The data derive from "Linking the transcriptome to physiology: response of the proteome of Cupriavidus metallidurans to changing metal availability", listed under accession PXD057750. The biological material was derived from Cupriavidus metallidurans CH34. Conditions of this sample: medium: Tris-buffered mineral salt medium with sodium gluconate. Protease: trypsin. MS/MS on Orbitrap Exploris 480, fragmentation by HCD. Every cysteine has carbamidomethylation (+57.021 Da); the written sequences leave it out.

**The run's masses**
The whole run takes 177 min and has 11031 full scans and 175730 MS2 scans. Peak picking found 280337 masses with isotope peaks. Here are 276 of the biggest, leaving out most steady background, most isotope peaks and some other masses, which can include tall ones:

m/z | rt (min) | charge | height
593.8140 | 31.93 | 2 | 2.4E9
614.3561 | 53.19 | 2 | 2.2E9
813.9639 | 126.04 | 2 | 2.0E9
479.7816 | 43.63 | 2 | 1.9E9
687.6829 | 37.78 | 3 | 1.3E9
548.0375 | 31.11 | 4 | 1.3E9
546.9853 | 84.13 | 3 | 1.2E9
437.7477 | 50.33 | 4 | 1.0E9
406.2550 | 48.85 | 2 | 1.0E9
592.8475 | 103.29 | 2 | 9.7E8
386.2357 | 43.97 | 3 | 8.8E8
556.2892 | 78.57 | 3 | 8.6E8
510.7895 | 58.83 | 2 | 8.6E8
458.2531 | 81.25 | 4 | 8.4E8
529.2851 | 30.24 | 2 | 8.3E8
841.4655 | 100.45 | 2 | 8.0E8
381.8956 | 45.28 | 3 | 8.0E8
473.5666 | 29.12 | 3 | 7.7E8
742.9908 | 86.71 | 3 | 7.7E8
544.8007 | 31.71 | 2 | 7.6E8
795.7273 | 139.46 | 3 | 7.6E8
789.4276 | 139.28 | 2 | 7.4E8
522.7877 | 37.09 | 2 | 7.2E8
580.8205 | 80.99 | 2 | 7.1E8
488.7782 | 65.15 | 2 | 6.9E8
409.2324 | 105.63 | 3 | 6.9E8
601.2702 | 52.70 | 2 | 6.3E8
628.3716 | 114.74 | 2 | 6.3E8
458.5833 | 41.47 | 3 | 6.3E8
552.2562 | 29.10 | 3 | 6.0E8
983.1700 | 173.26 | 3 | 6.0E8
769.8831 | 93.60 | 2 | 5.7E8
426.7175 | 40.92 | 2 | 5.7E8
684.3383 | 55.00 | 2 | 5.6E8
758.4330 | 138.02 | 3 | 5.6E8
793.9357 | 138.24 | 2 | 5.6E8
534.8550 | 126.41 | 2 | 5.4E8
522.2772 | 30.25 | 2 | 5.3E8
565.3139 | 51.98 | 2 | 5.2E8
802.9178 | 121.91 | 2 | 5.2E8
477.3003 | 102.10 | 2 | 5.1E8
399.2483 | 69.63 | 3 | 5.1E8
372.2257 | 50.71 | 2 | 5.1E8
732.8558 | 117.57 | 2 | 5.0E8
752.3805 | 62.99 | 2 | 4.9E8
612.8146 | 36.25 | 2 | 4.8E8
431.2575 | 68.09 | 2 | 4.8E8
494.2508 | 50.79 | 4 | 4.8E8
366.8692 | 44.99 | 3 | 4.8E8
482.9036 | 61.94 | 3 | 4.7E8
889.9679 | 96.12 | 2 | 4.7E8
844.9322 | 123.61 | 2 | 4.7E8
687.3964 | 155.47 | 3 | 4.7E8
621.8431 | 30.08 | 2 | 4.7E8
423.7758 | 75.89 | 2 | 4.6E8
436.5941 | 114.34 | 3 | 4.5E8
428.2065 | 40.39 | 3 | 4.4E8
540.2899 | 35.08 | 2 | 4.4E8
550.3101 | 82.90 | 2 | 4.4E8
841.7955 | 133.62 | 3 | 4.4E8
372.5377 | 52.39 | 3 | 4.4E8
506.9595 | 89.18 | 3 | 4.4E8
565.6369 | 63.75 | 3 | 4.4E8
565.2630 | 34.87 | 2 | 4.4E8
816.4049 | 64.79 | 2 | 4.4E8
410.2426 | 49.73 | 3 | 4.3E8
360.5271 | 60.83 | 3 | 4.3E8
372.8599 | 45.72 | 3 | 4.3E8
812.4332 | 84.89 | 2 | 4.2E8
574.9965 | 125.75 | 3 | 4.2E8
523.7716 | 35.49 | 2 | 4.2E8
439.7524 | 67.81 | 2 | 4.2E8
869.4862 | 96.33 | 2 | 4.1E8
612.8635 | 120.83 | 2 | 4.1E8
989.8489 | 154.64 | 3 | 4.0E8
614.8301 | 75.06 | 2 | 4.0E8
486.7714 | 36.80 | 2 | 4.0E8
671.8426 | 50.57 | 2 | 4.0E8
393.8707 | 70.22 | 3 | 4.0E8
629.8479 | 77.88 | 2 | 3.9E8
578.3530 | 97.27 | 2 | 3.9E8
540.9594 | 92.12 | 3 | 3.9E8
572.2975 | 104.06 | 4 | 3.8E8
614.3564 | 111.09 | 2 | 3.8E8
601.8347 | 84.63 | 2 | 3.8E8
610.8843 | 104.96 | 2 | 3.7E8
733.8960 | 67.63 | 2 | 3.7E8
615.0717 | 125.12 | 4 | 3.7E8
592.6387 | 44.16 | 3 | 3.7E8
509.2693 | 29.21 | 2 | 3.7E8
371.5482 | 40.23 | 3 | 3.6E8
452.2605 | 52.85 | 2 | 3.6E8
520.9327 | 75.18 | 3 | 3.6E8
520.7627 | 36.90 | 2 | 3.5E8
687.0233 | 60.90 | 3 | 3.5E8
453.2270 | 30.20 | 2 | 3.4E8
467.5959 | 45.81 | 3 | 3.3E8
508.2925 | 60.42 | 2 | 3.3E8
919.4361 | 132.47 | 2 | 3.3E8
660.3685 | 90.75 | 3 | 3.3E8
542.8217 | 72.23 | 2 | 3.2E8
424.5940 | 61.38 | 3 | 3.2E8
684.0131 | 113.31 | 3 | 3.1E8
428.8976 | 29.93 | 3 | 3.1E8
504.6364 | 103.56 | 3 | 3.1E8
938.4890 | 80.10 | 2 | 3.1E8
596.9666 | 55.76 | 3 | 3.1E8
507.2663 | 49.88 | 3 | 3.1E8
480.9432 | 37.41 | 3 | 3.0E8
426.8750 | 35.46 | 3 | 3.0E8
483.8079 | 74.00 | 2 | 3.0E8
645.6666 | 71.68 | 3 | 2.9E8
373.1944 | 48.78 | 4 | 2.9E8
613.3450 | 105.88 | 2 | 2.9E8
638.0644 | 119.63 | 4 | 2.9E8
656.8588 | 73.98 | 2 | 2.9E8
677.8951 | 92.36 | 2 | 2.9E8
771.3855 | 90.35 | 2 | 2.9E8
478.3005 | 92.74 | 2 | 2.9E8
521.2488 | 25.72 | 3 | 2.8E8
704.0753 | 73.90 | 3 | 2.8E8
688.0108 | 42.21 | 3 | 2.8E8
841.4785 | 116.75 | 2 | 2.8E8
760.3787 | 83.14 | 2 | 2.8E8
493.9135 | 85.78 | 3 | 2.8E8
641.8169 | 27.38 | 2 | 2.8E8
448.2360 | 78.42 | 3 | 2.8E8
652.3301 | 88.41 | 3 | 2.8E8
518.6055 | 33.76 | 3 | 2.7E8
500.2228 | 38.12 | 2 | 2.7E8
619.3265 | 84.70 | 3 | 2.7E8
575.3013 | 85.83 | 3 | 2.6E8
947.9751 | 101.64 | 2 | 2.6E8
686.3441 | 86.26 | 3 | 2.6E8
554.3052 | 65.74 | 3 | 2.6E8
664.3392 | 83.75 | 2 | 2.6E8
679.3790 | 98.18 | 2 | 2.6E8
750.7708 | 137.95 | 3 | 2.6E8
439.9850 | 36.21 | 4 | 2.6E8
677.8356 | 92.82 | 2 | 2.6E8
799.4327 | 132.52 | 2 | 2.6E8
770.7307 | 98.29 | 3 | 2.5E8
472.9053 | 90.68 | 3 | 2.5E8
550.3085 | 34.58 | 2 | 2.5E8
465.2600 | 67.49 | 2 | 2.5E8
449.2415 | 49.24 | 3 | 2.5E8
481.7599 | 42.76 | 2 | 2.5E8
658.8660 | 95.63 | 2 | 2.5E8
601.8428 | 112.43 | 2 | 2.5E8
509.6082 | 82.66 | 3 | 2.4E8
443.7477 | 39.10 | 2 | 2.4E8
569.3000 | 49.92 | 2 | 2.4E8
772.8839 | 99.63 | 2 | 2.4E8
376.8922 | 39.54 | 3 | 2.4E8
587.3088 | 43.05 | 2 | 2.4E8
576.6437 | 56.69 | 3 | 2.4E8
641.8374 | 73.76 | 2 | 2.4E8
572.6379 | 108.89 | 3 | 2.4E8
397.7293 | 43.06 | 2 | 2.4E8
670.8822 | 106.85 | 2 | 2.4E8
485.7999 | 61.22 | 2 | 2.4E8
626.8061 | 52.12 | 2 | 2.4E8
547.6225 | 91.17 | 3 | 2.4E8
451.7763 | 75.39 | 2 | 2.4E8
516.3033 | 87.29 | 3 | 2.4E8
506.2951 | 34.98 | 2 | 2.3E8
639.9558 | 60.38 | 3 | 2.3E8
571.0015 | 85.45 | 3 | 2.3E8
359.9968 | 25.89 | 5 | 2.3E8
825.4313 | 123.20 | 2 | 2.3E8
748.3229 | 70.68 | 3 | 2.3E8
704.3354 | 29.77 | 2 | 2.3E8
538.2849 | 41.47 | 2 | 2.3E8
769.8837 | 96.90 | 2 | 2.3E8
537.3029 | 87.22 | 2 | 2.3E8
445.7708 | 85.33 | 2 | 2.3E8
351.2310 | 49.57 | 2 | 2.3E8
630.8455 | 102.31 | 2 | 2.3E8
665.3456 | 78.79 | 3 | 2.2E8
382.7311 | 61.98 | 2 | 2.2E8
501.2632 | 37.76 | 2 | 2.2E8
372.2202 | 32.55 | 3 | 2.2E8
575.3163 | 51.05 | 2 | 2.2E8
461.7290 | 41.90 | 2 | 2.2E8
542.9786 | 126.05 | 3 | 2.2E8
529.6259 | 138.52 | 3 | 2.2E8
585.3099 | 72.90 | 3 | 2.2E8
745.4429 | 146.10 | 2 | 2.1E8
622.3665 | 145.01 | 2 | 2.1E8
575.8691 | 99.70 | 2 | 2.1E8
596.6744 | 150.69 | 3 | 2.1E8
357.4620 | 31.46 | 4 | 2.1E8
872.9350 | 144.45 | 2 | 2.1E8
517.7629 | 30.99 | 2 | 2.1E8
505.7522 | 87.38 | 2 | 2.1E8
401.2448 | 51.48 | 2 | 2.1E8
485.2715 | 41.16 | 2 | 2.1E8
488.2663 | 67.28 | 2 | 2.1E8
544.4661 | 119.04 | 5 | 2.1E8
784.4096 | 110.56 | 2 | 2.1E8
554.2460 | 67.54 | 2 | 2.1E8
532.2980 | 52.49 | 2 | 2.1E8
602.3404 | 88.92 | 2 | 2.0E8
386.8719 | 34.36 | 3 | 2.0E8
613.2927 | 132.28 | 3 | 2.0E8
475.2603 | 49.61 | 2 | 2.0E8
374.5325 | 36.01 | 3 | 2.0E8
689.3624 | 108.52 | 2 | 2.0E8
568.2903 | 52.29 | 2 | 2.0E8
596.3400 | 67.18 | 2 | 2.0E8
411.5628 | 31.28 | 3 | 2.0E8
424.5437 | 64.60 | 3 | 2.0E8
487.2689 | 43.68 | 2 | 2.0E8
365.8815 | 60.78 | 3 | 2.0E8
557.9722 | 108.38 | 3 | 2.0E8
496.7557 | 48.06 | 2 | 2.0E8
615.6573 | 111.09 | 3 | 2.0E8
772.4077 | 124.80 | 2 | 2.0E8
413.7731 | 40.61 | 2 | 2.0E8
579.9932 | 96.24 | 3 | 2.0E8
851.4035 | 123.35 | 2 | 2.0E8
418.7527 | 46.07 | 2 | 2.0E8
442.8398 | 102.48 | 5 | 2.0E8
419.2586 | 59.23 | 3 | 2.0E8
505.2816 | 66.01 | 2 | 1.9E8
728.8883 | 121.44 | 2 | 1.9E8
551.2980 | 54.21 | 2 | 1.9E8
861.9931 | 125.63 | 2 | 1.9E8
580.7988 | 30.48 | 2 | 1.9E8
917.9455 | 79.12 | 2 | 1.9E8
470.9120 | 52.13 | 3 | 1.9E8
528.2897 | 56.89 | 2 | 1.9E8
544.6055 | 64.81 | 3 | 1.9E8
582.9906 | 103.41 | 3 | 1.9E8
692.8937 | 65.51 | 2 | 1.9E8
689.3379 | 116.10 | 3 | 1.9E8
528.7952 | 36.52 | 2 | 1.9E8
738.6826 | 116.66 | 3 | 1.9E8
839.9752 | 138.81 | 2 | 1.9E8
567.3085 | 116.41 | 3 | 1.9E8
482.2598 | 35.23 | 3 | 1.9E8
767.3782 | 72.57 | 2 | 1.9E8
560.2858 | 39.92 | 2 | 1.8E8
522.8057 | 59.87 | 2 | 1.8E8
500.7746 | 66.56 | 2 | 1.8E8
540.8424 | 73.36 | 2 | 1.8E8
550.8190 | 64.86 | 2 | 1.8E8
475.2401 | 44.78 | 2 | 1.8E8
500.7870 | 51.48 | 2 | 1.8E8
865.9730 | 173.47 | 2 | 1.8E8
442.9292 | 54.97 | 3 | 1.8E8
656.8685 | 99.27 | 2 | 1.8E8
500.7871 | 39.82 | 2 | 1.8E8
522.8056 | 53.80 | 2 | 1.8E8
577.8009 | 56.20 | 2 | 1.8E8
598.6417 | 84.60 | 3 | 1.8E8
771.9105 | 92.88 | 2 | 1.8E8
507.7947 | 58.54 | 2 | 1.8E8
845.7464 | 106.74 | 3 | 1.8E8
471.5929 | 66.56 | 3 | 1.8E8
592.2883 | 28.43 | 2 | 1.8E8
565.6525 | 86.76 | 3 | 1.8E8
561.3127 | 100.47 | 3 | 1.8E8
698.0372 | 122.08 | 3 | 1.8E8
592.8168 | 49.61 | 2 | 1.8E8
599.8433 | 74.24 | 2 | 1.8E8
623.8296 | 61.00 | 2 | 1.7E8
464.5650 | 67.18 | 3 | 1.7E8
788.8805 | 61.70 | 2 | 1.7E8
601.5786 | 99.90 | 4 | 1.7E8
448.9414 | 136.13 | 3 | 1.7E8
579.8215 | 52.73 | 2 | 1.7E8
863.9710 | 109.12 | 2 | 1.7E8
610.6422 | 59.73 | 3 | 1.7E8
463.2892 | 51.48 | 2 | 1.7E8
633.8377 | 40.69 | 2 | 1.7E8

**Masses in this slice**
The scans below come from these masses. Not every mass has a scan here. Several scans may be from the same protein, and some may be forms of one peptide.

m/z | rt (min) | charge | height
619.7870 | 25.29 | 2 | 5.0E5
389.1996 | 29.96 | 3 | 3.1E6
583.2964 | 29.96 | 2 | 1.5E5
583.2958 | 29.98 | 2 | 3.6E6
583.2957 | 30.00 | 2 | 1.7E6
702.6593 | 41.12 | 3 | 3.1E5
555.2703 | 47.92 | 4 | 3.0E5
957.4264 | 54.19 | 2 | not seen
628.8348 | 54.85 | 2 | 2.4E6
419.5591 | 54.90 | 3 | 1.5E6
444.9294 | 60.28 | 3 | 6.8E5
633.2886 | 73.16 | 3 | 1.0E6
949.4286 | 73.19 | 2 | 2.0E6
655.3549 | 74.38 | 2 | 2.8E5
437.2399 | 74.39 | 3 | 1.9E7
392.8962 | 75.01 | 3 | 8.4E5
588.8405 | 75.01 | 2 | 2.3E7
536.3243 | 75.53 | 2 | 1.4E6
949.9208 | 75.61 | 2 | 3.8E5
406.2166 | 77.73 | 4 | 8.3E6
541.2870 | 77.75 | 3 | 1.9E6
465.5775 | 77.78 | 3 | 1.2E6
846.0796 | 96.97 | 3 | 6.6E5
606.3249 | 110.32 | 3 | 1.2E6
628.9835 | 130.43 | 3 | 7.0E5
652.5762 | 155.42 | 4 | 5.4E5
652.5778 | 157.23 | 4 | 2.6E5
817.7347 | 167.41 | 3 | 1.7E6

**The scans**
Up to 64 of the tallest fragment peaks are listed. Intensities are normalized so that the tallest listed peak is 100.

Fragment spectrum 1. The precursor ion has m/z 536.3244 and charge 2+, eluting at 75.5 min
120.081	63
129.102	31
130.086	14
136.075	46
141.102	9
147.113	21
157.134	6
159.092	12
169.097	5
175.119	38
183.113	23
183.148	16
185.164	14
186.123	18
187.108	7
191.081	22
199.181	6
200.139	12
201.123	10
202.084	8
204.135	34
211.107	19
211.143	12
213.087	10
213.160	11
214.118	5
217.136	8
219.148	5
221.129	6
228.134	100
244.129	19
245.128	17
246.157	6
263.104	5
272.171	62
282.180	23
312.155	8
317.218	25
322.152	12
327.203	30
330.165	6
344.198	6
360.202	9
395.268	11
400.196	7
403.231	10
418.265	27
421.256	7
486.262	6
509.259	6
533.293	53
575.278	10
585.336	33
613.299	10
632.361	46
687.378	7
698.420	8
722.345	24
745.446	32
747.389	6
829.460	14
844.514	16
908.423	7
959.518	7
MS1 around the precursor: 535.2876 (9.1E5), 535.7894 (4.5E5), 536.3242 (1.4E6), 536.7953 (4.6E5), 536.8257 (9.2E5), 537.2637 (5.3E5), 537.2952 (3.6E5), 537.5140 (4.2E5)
Peptide: LNVLVN(+0.98)TLGK
ID confidence: 0.99
Source protein: 2-oxoglutarate dehydrogenase E1 component (sucA, Q1LLP7)
Annotation:
129.10,y1-18
130.09,y1-17
147.11,y1
186.12,y2-18
187.11,y2-17
200.14,a2
204.14,y2
211.11,b2-17
228.13,b2
312.16,int. N(+0.98)TL-18
317.22,y3
327.20,b3
330.17,int. N(+0.98)TL
418.27,y4
533.29,y5
632.36,y6
745.45,y7
844.51,y8

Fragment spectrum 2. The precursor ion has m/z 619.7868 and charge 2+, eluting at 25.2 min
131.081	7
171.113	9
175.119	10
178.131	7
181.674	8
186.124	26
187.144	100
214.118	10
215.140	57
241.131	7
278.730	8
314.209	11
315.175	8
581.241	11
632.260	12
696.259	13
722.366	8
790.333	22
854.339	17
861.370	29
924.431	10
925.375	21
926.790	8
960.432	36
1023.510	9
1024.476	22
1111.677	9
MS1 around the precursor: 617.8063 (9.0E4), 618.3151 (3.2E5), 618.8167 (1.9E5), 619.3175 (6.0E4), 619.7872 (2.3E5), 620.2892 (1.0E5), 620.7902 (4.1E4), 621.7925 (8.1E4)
Peptide: TIVASADSDM(+15.99)GR
ID confidence: 0.99
Source protein: 2-oxoglutarate dehydrogenase E1 component (sucA, Q1LLP7)
Annotation:
171.11,int. VA
175.12,y1
187.14,a2
215.14,b2
314.21,b3
581.24,y5
696.26,y6
790.33,y8-64
854.34,y8
861.37,y9-64
925.38,y9

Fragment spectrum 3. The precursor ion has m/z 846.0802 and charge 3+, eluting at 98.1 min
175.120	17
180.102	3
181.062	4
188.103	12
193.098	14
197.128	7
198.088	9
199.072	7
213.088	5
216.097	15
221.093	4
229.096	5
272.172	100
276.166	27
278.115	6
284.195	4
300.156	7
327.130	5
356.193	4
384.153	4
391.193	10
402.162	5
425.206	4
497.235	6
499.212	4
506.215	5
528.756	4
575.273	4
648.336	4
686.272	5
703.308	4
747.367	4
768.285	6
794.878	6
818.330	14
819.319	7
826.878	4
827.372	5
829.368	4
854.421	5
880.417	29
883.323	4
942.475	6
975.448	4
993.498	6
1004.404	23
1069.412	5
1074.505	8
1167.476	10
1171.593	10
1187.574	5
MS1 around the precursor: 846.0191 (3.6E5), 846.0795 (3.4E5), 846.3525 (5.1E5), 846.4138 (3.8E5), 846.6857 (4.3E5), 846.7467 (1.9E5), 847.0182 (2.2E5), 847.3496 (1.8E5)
Peptide: GYGTGGTMHLVINNQIGFTTSDPR
ID confidence: 0.90
Source protein: 2-oxoglutarate dehydrogenase E1 component (sucA, Q1LLP7)
Annotation:
175.12,y1
193.10,a2
198.09,int. GTG-18
213.09,int. DP
216.10,int. GTG
221.09,b2
272.17,y2
278.12,b3
356.19,int. NQI
528.76,b11-18^2+
575.27,y5
880.42,y8
975.45,b10
993.50,y9
1074.51,b11
1187.57,b12

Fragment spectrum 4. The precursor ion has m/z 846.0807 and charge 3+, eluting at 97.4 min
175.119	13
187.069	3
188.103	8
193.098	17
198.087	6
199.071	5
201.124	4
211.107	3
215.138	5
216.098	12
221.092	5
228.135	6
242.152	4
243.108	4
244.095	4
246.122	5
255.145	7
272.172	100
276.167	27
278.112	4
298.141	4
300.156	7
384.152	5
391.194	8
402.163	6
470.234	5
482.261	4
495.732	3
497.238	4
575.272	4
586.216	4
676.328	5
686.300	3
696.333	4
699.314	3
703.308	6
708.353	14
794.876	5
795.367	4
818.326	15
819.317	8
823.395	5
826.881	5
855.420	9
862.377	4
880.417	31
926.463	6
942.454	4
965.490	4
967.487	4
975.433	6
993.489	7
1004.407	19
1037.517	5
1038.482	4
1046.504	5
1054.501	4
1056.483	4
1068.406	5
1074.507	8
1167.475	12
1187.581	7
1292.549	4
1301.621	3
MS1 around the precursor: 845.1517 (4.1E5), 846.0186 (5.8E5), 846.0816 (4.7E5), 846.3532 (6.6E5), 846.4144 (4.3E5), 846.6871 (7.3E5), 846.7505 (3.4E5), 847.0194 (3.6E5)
Same precursor as scan 3. Recurring here: that scan's b10, b11, b12, y1, y2, y5, y8 and y9.
Peptide: GYGTGGTMHLVINNQIGFTTSDPR
ID confidence: 0.99
Source protein: 2-oxoglutarate dehydrogenase E1 component (sucA, Q1LLP7)
Annotation:
175.12,y1
193.10,a2
198.09,int. GTG-18
216.10,int. GTG
221.09,b2
228.14,int. IN
242.15,int. QI
243.11,int. NQ
255.15,y2-17
272.17,y2
278.11,b3
470.23,int. INNQ
575.27,y5
676.33,y6
708.35,b14^2+
823.40,y7
880.42,y8
975.43,b10
993.49,y9
1046.50,a11
1056.48,b11-18
1074.51,b11
1187.58,b12
1301.62,b13

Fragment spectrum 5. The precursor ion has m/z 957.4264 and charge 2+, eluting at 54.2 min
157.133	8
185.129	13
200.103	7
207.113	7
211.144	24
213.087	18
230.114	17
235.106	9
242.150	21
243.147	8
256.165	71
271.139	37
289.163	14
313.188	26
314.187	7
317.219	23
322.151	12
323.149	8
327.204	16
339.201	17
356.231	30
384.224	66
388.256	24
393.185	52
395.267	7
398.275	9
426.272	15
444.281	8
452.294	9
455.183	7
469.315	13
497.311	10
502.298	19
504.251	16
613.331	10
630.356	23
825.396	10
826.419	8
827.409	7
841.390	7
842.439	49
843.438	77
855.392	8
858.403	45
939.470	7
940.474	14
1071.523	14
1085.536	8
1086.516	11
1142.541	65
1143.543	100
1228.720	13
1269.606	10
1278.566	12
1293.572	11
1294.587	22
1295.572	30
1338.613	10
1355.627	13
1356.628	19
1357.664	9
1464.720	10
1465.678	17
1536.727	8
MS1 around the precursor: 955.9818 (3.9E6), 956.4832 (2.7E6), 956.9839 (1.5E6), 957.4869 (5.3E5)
Peptide: AYFDAM(+15.99)QNVPAADGSNAR
ID confidence: 0.90
Source protein: 2-oxoglutarate dehydrogenase E1 component (sucA, Q1LLP7)
Annotation:
207.11,a2
235.11,b2
504.25,y5
841.39,y9-17
858.40,y9
939.47,y10-18
1071.52,y11
1295.57,b12

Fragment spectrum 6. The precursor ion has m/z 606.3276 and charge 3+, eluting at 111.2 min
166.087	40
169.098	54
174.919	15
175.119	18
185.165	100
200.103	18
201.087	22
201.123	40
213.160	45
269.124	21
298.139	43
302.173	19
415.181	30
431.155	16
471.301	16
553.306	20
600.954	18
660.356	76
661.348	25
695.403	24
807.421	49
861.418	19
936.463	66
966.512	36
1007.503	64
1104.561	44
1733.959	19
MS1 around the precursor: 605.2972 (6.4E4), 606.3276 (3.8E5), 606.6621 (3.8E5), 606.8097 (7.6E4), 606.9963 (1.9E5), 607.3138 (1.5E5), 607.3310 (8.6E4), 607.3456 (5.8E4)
Peptide: LVAQSLTPAEFGDELVK
ID confidence: 0.90
Source protein: 2-oxoglutarate dehydrogenase E1 component (sucA, Q1LLP7)
Annotation:
169.10,int. PA
185.17,a2
200.10,int. AQ
201.09,int. AE
201.12,int. SL
213.16,b2
298.14,int. PAE
302.17,y5^2+
415.18,int. GDEL
660.36,y6
695.40,b7-18
807.42,y7
936.46,y8
1007.50,y9
1104.56,y10

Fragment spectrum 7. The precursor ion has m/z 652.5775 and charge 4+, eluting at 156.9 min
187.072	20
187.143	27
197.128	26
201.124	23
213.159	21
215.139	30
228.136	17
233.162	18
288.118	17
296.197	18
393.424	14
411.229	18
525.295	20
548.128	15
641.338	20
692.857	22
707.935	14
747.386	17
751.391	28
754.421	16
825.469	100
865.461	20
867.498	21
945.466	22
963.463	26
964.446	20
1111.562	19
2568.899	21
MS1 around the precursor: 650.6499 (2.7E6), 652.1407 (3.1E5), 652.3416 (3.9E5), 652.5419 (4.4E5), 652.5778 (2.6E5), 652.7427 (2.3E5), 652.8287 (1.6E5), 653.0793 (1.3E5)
Peptide: RFSLEGGESFIAAMDELIQHAGTK
ID confidence: 0.90
Source protein: 2-oxoglutarate dehydrogenase E1 component (sucA, Q1LLP7)
Annotation:
641.34,y6
692.86,y13^2+
747.39,b7
754.42,y7
867.50,y8
963.46,b9
1111.56,y10

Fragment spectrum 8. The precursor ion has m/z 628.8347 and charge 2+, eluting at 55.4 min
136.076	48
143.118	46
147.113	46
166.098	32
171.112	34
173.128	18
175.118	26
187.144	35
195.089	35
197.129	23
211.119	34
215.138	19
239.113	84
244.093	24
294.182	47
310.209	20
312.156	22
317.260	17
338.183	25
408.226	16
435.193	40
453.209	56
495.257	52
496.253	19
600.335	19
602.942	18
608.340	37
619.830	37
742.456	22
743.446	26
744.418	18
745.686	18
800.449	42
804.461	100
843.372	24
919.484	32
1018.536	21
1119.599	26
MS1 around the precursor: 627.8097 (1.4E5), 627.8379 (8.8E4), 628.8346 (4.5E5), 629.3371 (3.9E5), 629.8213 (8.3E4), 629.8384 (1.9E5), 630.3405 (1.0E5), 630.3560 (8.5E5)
Peptide: HTVDPVLSNFK
ID confidence: 0.99
Source protein: 2-oxoglutarate dehydrogenase E1 component (sucA, Q1LLP7)
Annotation:
147.11,y1
197.13,int. PV
211.12,a2
239.11,b2
294.18,y2
312.16,int. VDP
338.18,b3
408.23,y3
435.19,b4-18
453.21,b4
495.26,y4
608.34,y5
619.83,precursor-18^2+
804.46,y7
919.48,y8
1119.60,y10

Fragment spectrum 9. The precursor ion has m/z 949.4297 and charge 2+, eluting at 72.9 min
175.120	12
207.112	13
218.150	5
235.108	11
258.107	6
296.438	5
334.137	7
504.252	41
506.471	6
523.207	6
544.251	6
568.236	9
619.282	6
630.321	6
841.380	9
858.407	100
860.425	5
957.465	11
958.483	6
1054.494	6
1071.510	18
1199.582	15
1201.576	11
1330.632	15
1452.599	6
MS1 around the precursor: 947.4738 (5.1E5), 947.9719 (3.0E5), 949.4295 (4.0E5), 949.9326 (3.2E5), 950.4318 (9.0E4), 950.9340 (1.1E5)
Compared with scan 5, this peptide measures about 15.99 Da lighter. Recurring here: scan 5's b2, y5, y9 and y11.
Peptide: AYFDAMQNVPAADGSNAR
ID confidence: 0.99
Source protein: 2-oxoglutarate dehydrogenase E1 component (sucA, Q1LLP7)
Annotation:
175.12,y1
207.11,a2
235.11,b2
258.11,int. AAD
334.14,int. FDA
504.25,y5
568.24,b5
619.28,y6
841.38,y9-17
858.41,y9
957.47,y10
1054.49,y11-17
1071.51,y11
1199.58,y12
1330.63,y13

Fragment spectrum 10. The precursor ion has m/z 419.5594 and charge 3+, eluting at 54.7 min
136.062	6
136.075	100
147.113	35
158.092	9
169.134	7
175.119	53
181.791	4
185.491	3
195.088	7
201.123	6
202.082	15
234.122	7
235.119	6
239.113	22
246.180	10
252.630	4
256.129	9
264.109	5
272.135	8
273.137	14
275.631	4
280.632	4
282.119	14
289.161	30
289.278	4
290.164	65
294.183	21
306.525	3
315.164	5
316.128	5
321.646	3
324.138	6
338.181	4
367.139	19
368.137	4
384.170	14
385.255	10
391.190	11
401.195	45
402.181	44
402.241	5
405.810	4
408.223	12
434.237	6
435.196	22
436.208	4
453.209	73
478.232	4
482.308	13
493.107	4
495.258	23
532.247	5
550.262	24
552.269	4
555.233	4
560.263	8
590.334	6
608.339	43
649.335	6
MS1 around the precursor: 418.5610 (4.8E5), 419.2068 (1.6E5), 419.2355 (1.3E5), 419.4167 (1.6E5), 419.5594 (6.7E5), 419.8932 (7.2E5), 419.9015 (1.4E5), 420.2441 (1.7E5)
Same neutral mass as scan 8, in a different charge state. Recurring here: scan 8's b2, b3, b4, y1, y2, y3, y4 and y5.
Peptide: HTVDPVLSNFK
ID confidence: 0.99
Source protein: 2-oxoglutarate dehydrogenase E1 component (sucA, Q1LLP7)
Annotation:
147.11,y1
239.11,b2
275.63,b5^2+
294.18,y2
315.16,int. LSN
338.18,b3
408.22,y3
435.20,b4-18
453.21,b4
478.23,y4-17
495.26,y4
532.25,b5-18
550.26,b5
590.33,y5-18
608.34,y5
649.34,b6

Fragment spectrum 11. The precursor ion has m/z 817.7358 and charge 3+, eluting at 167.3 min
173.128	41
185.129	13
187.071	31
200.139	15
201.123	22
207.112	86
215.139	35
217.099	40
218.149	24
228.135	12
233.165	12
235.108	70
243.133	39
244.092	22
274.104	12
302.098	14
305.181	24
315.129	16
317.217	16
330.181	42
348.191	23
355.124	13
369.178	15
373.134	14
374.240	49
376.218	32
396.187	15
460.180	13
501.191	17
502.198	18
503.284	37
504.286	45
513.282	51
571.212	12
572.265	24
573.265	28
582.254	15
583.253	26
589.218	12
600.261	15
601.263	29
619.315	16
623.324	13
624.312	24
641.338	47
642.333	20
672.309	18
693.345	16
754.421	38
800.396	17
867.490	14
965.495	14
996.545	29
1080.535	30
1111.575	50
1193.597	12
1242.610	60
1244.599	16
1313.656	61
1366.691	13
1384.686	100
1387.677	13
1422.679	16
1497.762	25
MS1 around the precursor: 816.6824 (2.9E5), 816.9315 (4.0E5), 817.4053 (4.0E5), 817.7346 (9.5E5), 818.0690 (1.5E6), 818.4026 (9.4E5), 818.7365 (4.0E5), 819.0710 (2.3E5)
Against scan 7, the neutral mass is about 156.10 Da lighter. Shared peaks include scan 7's y6, y7, y8 and y10.
Peptide: FSLEGGESFIAAMDELIQHAGTK
ID confidence: 0.99
Source protein: 2-oxoglutarate dehydrogenase E1 component (sucA, Q1LLP7)
Annotation:
173.13,int. SL-28
185.13,int. IA
187.07,int. EG
201.12,int. SL
207.11,a2
215.14,int. LE-28
217.10,b2-18
235.11,b2
243.13,int. LE
244.09,int. EGG
274.10,int. GES
305.18,y3
330.18,b3-18
348.19,b3
373.13,int. EGGE
376.22,y4
513.28,y5
573.27,b6-18
623.32,y6-18
624.31,y6-17
641.34,y6
754.42,y7
867.49,y8
996.55,y9
1111.58,y10
1242.61,y11
1313.66,y12
1366.69,y13-18
1384.69,y13
1497.76,y14

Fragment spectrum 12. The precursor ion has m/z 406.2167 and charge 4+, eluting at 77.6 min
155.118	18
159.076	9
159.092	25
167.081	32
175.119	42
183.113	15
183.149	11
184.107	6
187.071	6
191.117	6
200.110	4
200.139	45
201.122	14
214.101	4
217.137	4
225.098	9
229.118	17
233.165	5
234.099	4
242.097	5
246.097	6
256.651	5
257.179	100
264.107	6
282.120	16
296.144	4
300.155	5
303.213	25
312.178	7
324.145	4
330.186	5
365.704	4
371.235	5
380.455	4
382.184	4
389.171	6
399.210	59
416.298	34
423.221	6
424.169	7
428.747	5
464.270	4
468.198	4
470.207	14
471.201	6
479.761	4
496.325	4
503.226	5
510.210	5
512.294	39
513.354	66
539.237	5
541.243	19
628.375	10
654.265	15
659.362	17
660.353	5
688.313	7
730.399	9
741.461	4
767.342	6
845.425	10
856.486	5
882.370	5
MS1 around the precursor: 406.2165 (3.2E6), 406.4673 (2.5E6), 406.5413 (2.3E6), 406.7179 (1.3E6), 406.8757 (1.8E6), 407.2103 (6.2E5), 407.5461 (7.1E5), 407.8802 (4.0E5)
Peptide: NIGSHWADLDPLKR
ID confidence: 0.99
Source protein: 2-oxoglutarate dehydrogenase E1 component (sucA, Q1LLP7)
Annotation:
159.08,int. AD-28
159.09,imm. W
175.12,y1
187.07,int. AD
200.14,a2
201.12,int. DL-28
225.10,int. SH
229.12,int. DL
257.18,y4^2+
264.11,int. GSH-18
282.12,int. GSH
300.16,int. ADL
303.21,y2
324.15,int. HW
371.24,y6^2+
416.30,y3
428.75,y7^2+
464.27,y8^2+
468.20,int. GSHW
496.33,y4-17
510.21,int. HWAD
513.35,y4
628.38,y5
660.35,y11-18^2+
741.46,y6
856.49,y7
Likely also present: QMLDAFLSHR (3+, m/z 406.54): y2 312.18, y3 399.21, y4 512.29, y5 659.36, y6 730.40, y7 845.43

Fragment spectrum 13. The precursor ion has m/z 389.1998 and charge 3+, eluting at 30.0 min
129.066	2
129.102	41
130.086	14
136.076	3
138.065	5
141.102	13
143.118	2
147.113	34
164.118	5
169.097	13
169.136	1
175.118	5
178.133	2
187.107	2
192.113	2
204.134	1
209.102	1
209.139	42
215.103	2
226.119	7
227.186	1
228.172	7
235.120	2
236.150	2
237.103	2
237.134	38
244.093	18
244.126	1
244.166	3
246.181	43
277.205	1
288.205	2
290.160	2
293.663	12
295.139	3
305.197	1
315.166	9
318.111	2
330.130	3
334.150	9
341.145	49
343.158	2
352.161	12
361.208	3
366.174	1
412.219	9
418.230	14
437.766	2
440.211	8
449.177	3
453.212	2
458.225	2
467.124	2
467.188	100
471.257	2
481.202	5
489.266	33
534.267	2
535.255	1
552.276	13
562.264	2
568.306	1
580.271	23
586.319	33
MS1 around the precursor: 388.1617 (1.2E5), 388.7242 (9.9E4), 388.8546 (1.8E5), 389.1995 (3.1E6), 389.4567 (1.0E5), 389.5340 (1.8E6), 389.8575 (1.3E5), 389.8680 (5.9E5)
Peptide: HVDDLPAGDVK
ID confidence: 0.99
Source protein: 2-oxoglutarate dehydrogenase E1 component (sucA, Q1LLP7)
Annotation:
129.07,int. AG
129.10,y1-18
130.09,y1-17
141.10,int. PA-28
147.11,y1
169.10,int. PA
187.11,int. VD-28
209.14,a2
215.10,int. VD
226.12,int. PAG
228.17,y2-18
237.13,b2
244.09,int. AGD
246.18,y2
293.66,y6^2+
330.13,int. VDD
334.15,b3-18
341.15,int. PAGD
343.16,int. AGDV
352.16,b3
361.21,y3
418.23,y4
440.21,int. PAGDV
449.18,b4-18
467.19,b4
471.26,y5-18
489.27,y5
552.28,a5
562.26,b5-18
568.31,y6-18
580.27,b5
586.32,y6

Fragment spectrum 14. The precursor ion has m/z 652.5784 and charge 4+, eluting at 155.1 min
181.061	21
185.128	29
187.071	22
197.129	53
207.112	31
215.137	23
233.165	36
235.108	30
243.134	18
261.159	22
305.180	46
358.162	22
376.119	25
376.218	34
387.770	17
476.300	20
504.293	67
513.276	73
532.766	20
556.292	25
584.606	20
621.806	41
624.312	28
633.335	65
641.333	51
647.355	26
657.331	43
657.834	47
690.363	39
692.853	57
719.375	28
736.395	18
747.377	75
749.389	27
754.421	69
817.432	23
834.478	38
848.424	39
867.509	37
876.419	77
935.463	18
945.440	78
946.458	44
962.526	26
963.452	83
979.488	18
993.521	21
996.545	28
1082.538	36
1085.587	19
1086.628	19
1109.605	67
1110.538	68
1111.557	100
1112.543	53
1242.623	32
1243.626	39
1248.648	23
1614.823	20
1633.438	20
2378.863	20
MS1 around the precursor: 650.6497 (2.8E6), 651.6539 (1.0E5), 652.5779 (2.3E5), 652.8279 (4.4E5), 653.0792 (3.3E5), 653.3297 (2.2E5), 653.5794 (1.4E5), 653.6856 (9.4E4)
The same precursor as scan 7, but 2 min earlier. The peaks in common include that scan's b7, b9, y6, y7, y8, y10 and y13^2+.
Peptide: RFSLEGGESFIAAMDELIQHAGTK
ID confidence: 0.99
Source protein: 2-oxoglutarate dehydrogenase E1 component (sucA, Q1LLP7)
Annotation:
185.13,int. IA
187.07,int. EG
207.11,int. FS-28
215.14,int. LE-28
233.17,int. FI-28
235.11,int. FS
243.13,int. LE
261.16,int. FI
305.18,y3
358.16,int. DEL
376.12,int. MDE
376.22,y4
476.30,a4
504.29,b4
513.28,y5
556.29,y10^2+
621.81,y11^2+
624.31,y6-17
633.34,b5
641.33,y6
657.33,y12^2+
657.83,y12^2+ 13C
690.36,b6
692.85,y13^2+
747.38,b7
749.39,y14^2+
754.42,y7
848.42,a8
867.51,y8
876.42,b8
935.46,a9
945.44,b9-18
963.45,b9
979.49,y19-17^2+
996.55,y9
1110.54,b10
1111.56,y10
1242.62,y11
1243.63,y11 13C

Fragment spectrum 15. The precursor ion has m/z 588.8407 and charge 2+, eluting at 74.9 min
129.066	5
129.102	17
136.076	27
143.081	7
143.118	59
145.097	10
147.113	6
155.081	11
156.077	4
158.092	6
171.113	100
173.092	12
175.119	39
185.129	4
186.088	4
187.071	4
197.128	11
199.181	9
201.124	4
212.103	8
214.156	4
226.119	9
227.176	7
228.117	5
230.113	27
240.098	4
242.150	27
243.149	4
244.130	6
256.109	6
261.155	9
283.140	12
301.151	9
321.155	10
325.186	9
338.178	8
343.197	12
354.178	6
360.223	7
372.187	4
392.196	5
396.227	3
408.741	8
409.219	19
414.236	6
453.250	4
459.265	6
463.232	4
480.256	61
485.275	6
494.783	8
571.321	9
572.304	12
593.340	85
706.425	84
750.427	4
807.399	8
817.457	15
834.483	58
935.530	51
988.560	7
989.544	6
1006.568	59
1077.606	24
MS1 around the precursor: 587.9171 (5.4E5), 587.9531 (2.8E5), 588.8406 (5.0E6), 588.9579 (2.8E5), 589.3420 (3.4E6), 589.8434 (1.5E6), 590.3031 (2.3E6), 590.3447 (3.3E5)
Peptide: VAATQLIAAYR
ID confidence: 0.99
Source protein: 2-oxoglutarate dehydrogenase E1 component (sucA, Q1LLP7)
Annotation:
136.08,imm. Y
143.08,int. AA
143.12,a2
145.10,int. AT-28
155.08,int. AT-18
158.09,y1-17
171.11,b2
173.09,int. AT
175.12,y1
185.13,int. IA
199.18,int. LI-28
212.10,int. TQ-18
214.16,a3
226.12,int. AAT-18
227.18,int. LI
230.11,int. TQ
242.15,b3
244.13,int. AAT
283.14,int. ATQ-18
301.15,int. ATQ
321.16,y2-17
325.19,b4-18
338.18,y2
343.20,b4
372.19,int. AATQ
392.20,y3-17
409.22,y3
414.24,int. ATQL
453.25,b5-18
459.27,y8-18^2+
463.23,y4-17
480.26,y4
494.78,y9-18^2+
593.34,y5
706.43,y6
817.46,y7-17
834.48,y7
935.53,y8
988.56,y9-18
989.54,y9-17
1006.57,y9
1077.61,y10

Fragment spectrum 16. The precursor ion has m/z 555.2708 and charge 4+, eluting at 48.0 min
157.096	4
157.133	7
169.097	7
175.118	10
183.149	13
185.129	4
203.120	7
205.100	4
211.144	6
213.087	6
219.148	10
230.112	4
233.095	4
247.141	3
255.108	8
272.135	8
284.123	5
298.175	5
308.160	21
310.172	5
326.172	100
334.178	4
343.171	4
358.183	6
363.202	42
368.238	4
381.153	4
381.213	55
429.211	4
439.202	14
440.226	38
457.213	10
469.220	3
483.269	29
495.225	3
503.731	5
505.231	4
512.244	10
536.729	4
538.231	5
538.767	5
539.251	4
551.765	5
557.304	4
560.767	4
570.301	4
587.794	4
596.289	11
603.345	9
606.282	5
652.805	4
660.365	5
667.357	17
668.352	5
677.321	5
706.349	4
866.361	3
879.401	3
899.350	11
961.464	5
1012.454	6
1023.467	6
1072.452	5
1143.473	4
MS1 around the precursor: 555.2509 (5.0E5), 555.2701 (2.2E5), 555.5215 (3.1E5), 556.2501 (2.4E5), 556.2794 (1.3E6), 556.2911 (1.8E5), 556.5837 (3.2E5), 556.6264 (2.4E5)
Peptide: KLGHNEQDTPAMTQPLM(+15.99)YK
ID confidence: 0.90
Source protein: 2-oxoglutarate dehydrogenase E1 component (sucA, Q1LLP7)
Annotation:
310.17,y2
334.18,y5^2+
439.20,y3-18
440.23,y7-17^2+
457.21,y3
503.73,b9-17^2+
512.24,b9^2+
551.77,b10-18^2+
560.77,b10^2+
570.30,y4
596.29,b11^2+
603.35,y5-64
652.81,b12-18^2+
667.36,y5
1023.47,b9

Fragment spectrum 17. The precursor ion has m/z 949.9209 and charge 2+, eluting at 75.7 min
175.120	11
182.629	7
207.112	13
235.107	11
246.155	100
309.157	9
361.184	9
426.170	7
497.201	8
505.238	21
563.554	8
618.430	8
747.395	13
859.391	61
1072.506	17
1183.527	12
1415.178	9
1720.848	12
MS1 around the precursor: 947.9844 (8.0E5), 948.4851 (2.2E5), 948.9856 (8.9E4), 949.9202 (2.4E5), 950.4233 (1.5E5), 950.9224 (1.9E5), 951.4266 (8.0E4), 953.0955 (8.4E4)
Compared with scan 9, the neutral mass is about 0.98 Da heavier. Shared peaks include that scan's b2 and y1. Moved by the same mass: scan 9's y5 to 505.24, y9 to 859.39, y11 to 1072.51.
Peptide: AYFDAMQNVPAADGSN(+0.98)AR
ID confidence: 0.90
Source protein: 2-oxoglutarate dehydrogenase E1 component (sucA, Q1LLP7)
Annotation:
175.12,y1
207.11,a2
235.11,b2
246.16,y2
361.18,y3
497.20,b4
505.24,y5
859.39,y9
1072.51,y11
1183.53,y12-17

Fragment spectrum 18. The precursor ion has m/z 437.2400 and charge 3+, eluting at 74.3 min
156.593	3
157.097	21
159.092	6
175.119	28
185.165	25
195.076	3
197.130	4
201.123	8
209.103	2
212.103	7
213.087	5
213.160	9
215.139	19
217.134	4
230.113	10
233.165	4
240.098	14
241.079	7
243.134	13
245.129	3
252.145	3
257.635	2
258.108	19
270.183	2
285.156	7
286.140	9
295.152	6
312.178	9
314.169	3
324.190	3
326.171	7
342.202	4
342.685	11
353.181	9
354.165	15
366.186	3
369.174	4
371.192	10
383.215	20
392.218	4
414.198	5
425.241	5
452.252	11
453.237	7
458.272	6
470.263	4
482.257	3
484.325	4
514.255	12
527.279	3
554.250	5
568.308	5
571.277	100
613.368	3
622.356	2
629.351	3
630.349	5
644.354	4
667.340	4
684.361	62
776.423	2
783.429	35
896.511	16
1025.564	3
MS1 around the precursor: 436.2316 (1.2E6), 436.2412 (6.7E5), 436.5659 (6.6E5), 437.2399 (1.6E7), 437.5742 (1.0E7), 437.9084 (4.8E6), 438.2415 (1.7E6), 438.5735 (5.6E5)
Peptide: GVQEIVIGMAHR
ID confidence: 0.99
Source protein: 2-oxoglutarate dehydrogenase E1 component (sucA, Q1LLP7)
Annotation:
156.59,y2^2+
157.10,b2
175.12,y1
185.17,int. IV-28
209.10,int. AH
213.16,int. IV
215.14,int. EI-28
230.11,int. QE-28
240.10,int. QE-18
243.13,int. EI
257.64,y4^2+
258.11,int. QE
270.18,int. VIG
285.16,b3
286.14,y5^2+
295.15,y2-17
312.18,y2
324.19,int. EIV-18
342.20,int. EIV
342.69,y6^2+
353.18,int. QEI-18
366.19,y3-17
371.19,int. QEI
383.22,y3
392.22,y7^2+
414.20,b4
470.26,int. VQEI
514.26,y4
527.28,b5
554.25,y5-17
571.28,y5
667.34,y6-17
684.36,y6
783.43,y7
896.51,y8
1025.56,y9

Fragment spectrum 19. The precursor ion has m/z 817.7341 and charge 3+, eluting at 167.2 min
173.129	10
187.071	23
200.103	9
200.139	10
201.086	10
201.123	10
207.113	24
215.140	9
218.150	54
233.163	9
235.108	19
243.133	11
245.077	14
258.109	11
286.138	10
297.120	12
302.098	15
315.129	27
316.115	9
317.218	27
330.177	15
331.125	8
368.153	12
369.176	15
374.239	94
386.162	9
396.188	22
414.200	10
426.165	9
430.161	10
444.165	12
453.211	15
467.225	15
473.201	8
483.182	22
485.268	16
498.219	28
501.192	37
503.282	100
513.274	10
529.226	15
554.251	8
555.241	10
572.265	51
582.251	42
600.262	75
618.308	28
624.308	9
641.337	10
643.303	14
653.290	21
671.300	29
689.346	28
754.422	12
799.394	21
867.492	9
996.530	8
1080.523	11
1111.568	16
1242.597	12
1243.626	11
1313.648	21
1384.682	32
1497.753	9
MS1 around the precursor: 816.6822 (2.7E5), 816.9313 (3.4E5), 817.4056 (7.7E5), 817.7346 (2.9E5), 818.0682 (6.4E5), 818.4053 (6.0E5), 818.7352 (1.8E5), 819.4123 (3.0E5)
The same precursor as scan 11 and at about the same time. Recurring here: scan 11's y7, y8, y9, y10, y11, y12, y13 and y14.
Peptide: FSLEGGESFIAAMDELIQHAGTK
ID confidence: 0.99
Source protein: 2-oxoglutarate dehydrogenase E1 component (sucA, Q1LLP7)
Annotation:
207.11,a2
235.11,b2
330.18,b3-18
513.27,y5
624.31,y6-17
641.34,y6
754.42,y7
867.49,y8
996.53,y9
1111.57,y10
1242.60,y11
1313.65,y12
1384.68,y13
1497.75,y14

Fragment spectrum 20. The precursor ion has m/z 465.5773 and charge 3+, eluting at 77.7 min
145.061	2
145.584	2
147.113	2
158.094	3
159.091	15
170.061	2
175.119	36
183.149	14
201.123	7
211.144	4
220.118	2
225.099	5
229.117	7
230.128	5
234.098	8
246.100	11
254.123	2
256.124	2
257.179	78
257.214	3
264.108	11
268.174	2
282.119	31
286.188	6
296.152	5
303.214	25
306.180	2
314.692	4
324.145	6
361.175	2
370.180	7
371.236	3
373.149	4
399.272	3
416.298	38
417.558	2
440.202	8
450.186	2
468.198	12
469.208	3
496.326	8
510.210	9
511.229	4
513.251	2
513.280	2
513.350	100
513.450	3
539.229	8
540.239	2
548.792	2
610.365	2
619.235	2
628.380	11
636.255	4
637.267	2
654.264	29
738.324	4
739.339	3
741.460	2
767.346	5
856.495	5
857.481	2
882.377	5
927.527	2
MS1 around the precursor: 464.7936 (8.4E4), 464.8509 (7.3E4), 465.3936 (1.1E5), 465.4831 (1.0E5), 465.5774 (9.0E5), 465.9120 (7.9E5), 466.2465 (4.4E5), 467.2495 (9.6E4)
Compared with scan 12, this peptide measures about 227.13 Da lighter. Recurring here: scan 12's y2, y3, y4, y4^2+, y5, y6, y6^2+ and y7.
Peptide: GSHWADLDPLKR
ID confidence: 0.99
Source protein: 2-oxoglutarate dehydrogenase E1 component (sucA, Q1LLP7)
Annotation:
145.06,b2
158.09,y1-17
159.09,imm. W
175.12,y1
183.15,int. PL-28
201.12,int. DL-28
211.14,int. PL
225.10,int. SH
229.12,int. DL
254.12,a3
257.18,y4^2+
264.11,b3-18
282.12,b3
286.19,y2-17
296.15,int. HW-28
303.21,y2
306.18,y5-17^2+
314.69,y5^2+
324.15,int. HW
371.24,y6^2+
373.15,int. WAD
399.27,y3-17
416.30,y3
417.56,y10^3+
440.20,a4
450.19,b4-18
468.20,b4
496.33,y4-17
510.21,int. HWAD
513.35,y4
548.79,y9-17^2+
610.37,y5-18
628.38,y5
636.26,b6-18
654.26,b6
741.46,y6
767.35,b7
856.50,y7
882.38,b8
927.53,y8

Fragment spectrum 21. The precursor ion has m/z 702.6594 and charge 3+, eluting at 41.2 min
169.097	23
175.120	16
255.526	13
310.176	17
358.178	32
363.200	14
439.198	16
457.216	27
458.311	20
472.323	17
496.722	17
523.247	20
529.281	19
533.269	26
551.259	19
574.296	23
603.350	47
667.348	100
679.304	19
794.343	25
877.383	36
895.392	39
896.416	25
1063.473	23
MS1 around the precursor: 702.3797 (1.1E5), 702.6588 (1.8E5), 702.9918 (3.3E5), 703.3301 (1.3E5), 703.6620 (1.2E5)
Relative to scan 16, this peptide measures about 112.10 Da lighter. The peaks in common include scan 16's y2, y3 and y5.
Peptide: LGHNEQDTPAM(+15.99)TQPLM(+15.99)YK
ID confidence: 0.99
Source protein: 2-oxoglutarate dehydrogenase E1 component (sucA, Q1LLP7)
Annotation:
169.10,int. PA
310.18,y2
358.18,int. PLM(+15.99)
439.20,b8-18^2+
457.22,y3
496.72,b9^2+
523.25,b10-18^2+
551.26,b5
603.35,y5-64
667.35,y5
679.30,b6
794.34,b7
877.38,b8-18
895.39,b8
1063.47,b10

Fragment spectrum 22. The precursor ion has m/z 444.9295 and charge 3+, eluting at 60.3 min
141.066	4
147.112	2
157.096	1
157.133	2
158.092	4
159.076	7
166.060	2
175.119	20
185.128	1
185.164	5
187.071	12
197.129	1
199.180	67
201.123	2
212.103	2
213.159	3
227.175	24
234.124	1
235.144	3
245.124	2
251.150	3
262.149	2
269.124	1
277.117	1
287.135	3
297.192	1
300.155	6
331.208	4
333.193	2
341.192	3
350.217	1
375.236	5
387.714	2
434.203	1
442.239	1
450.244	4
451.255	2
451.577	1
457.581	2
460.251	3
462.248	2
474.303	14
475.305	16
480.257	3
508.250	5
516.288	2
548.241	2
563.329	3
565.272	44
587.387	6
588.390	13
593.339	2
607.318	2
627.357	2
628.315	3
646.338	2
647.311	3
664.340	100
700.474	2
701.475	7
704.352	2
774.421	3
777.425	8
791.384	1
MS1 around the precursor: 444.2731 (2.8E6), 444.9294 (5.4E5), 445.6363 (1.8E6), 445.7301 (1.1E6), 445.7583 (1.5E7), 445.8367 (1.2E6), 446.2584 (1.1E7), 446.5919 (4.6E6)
Compared with scan 15, the neutral mass is about 156.10 Da heavier. Recurring here: scan 15's y1, y4 and y5.
Peptide: RVAATQLIAAYR
ID confidence: 0.90
Source protein: 2-oxoglutarate dehydrogenase E1 component (sucA, Q1LLP7)
Annotation:
158.09,y1-17
175.12,y1
462.25,y4-18
480.26,y4
593.34,y5
627.36,b6
Likely also present: LIVGGFER (2+, m/z 445.76): b2 227.18, y4 508.25, y5 565.27, y6 664.34, y7 777.43

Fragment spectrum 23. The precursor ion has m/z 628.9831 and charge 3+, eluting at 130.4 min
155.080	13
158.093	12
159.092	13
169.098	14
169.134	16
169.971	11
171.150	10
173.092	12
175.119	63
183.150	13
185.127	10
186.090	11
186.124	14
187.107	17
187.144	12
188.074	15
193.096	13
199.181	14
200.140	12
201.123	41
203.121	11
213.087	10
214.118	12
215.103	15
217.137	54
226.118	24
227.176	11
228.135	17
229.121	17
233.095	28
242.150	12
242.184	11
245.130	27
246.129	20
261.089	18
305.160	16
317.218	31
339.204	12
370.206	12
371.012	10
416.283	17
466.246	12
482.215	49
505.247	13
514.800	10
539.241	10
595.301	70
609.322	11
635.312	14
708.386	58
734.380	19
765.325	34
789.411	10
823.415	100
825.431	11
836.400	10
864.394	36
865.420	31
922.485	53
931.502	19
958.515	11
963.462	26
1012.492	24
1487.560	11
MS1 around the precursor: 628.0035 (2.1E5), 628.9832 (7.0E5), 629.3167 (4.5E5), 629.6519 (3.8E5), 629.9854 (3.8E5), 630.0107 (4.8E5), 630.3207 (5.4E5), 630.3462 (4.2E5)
Peptide: MEFNKDVVVDIICFR
ID confidence: 0.99
Source protein: 2-oxoglutarate dehydrogenase E1 component (sucA, Q1LLP7)
Annotation:
158.09,y1-17
175.12,y1
187.11,int. DV-28
199.18,int. II-28
201.12,int. DI-28
215.10,int. DV
227.18,int. II
229.12,int. DI
233.10,a2
261.09,b2
305.16,y2-17
482.22,y3
595.30,y4
609.32,y10-18^2+
708.39,y5
765.33,b6
823.42,y6
836.40,a7
864.39,b7
922.49,y7
963.46,b8

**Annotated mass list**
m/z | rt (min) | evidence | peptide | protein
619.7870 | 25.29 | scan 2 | TIVASADSDM(+15.99)GR | sucA
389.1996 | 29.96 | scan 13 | HVDDLPAGDVK | sucA
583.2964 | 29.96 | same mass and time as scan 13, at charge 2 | HVDDLPAGDVK | sucA
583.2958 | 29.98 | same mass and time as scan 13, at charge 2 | HVDDLPAGDVK | sucA
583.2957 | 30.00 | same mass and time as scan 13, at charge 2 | HVDDLPAGDVK | sucA
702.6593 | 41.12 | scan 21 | LGHNEQDTPAM(+15.99)TQPLM(+15.99)YK | sucA
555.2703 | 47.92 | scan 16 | KLGHNEQDTPAMTQPLM(+15.99)YK | sucA
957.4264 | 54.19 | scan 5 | AYFDAM(+15.99)QNVPAADGSNAR | sucA
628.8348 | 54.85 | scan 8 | HTVDPVLSNFK | sucA
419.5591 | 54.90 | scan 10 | HTVDPVLSNFK | sucA
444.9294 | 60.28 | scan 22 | RVAATQLIAAYR | sucA
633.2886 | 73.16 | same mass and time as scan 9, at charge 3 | AYFDAMQNVPAADGSNAR | sucA
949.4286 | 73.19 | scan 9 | AYFDAMQNVPAADGSNAR | sucA
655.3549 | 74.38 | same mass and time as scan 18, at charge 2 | GVQEIVIGMAHR | sucA
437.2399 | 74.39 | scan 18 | GVQEIVIGMAHR | sucA
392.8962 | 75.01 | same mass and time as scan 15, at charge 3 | VAATQLIAAYR | sucA
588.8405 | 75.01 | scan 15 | VAATQLIAAYR | sucA
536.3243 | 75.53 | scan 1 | LNVLVN(+0.98)TLGK | sucA
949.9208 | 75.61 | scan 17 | AYFDAMQNVPAADGSN(+0.98)AR | sucA
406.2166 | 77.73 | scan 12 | NIGSHWADLDPLKR | sucA
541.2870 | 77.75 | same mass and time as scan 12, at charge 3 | NIGSHWADLDPLKR | sucA
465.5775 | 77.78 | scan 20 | GSHWADLDPLKR | sucA
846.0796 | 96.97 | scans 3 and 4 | GYGTGGTMHLVINNQIGFTTSDPR | sucA
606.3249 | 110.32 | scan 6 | LVAQSLTPAEFGDELVK | sucA
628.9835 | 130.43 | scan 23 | MEFNKDVVVDIICFR | sucA
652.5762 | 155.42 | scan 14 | RFSLEGGESFIAAMDELIQHAGTK | sucA
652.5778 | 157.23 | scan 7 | RFSLEGGESFIAAMDELIQHAGTK | sucA
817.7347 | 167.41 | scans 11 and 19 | FSLEGGESFIAAMDELIQHAGTK | sucA

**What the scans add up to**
- Scans 1, 2, 3, 4, 5, 6, 7, 8, 9, 10, 11, 12, 13, 14, 15, 16, 17, 18, 19, 20, 21, 22 and 23: 17 peptides of 2-oxoglutarate dehydrogenase E1 component (sucA, Q1LLP7). These scans cover residues 39-56, 78-89, 91-116, 230-265, 268-277, 290-300, 381-404, 446-479, 495-511 and 522-532 of its 950 residues.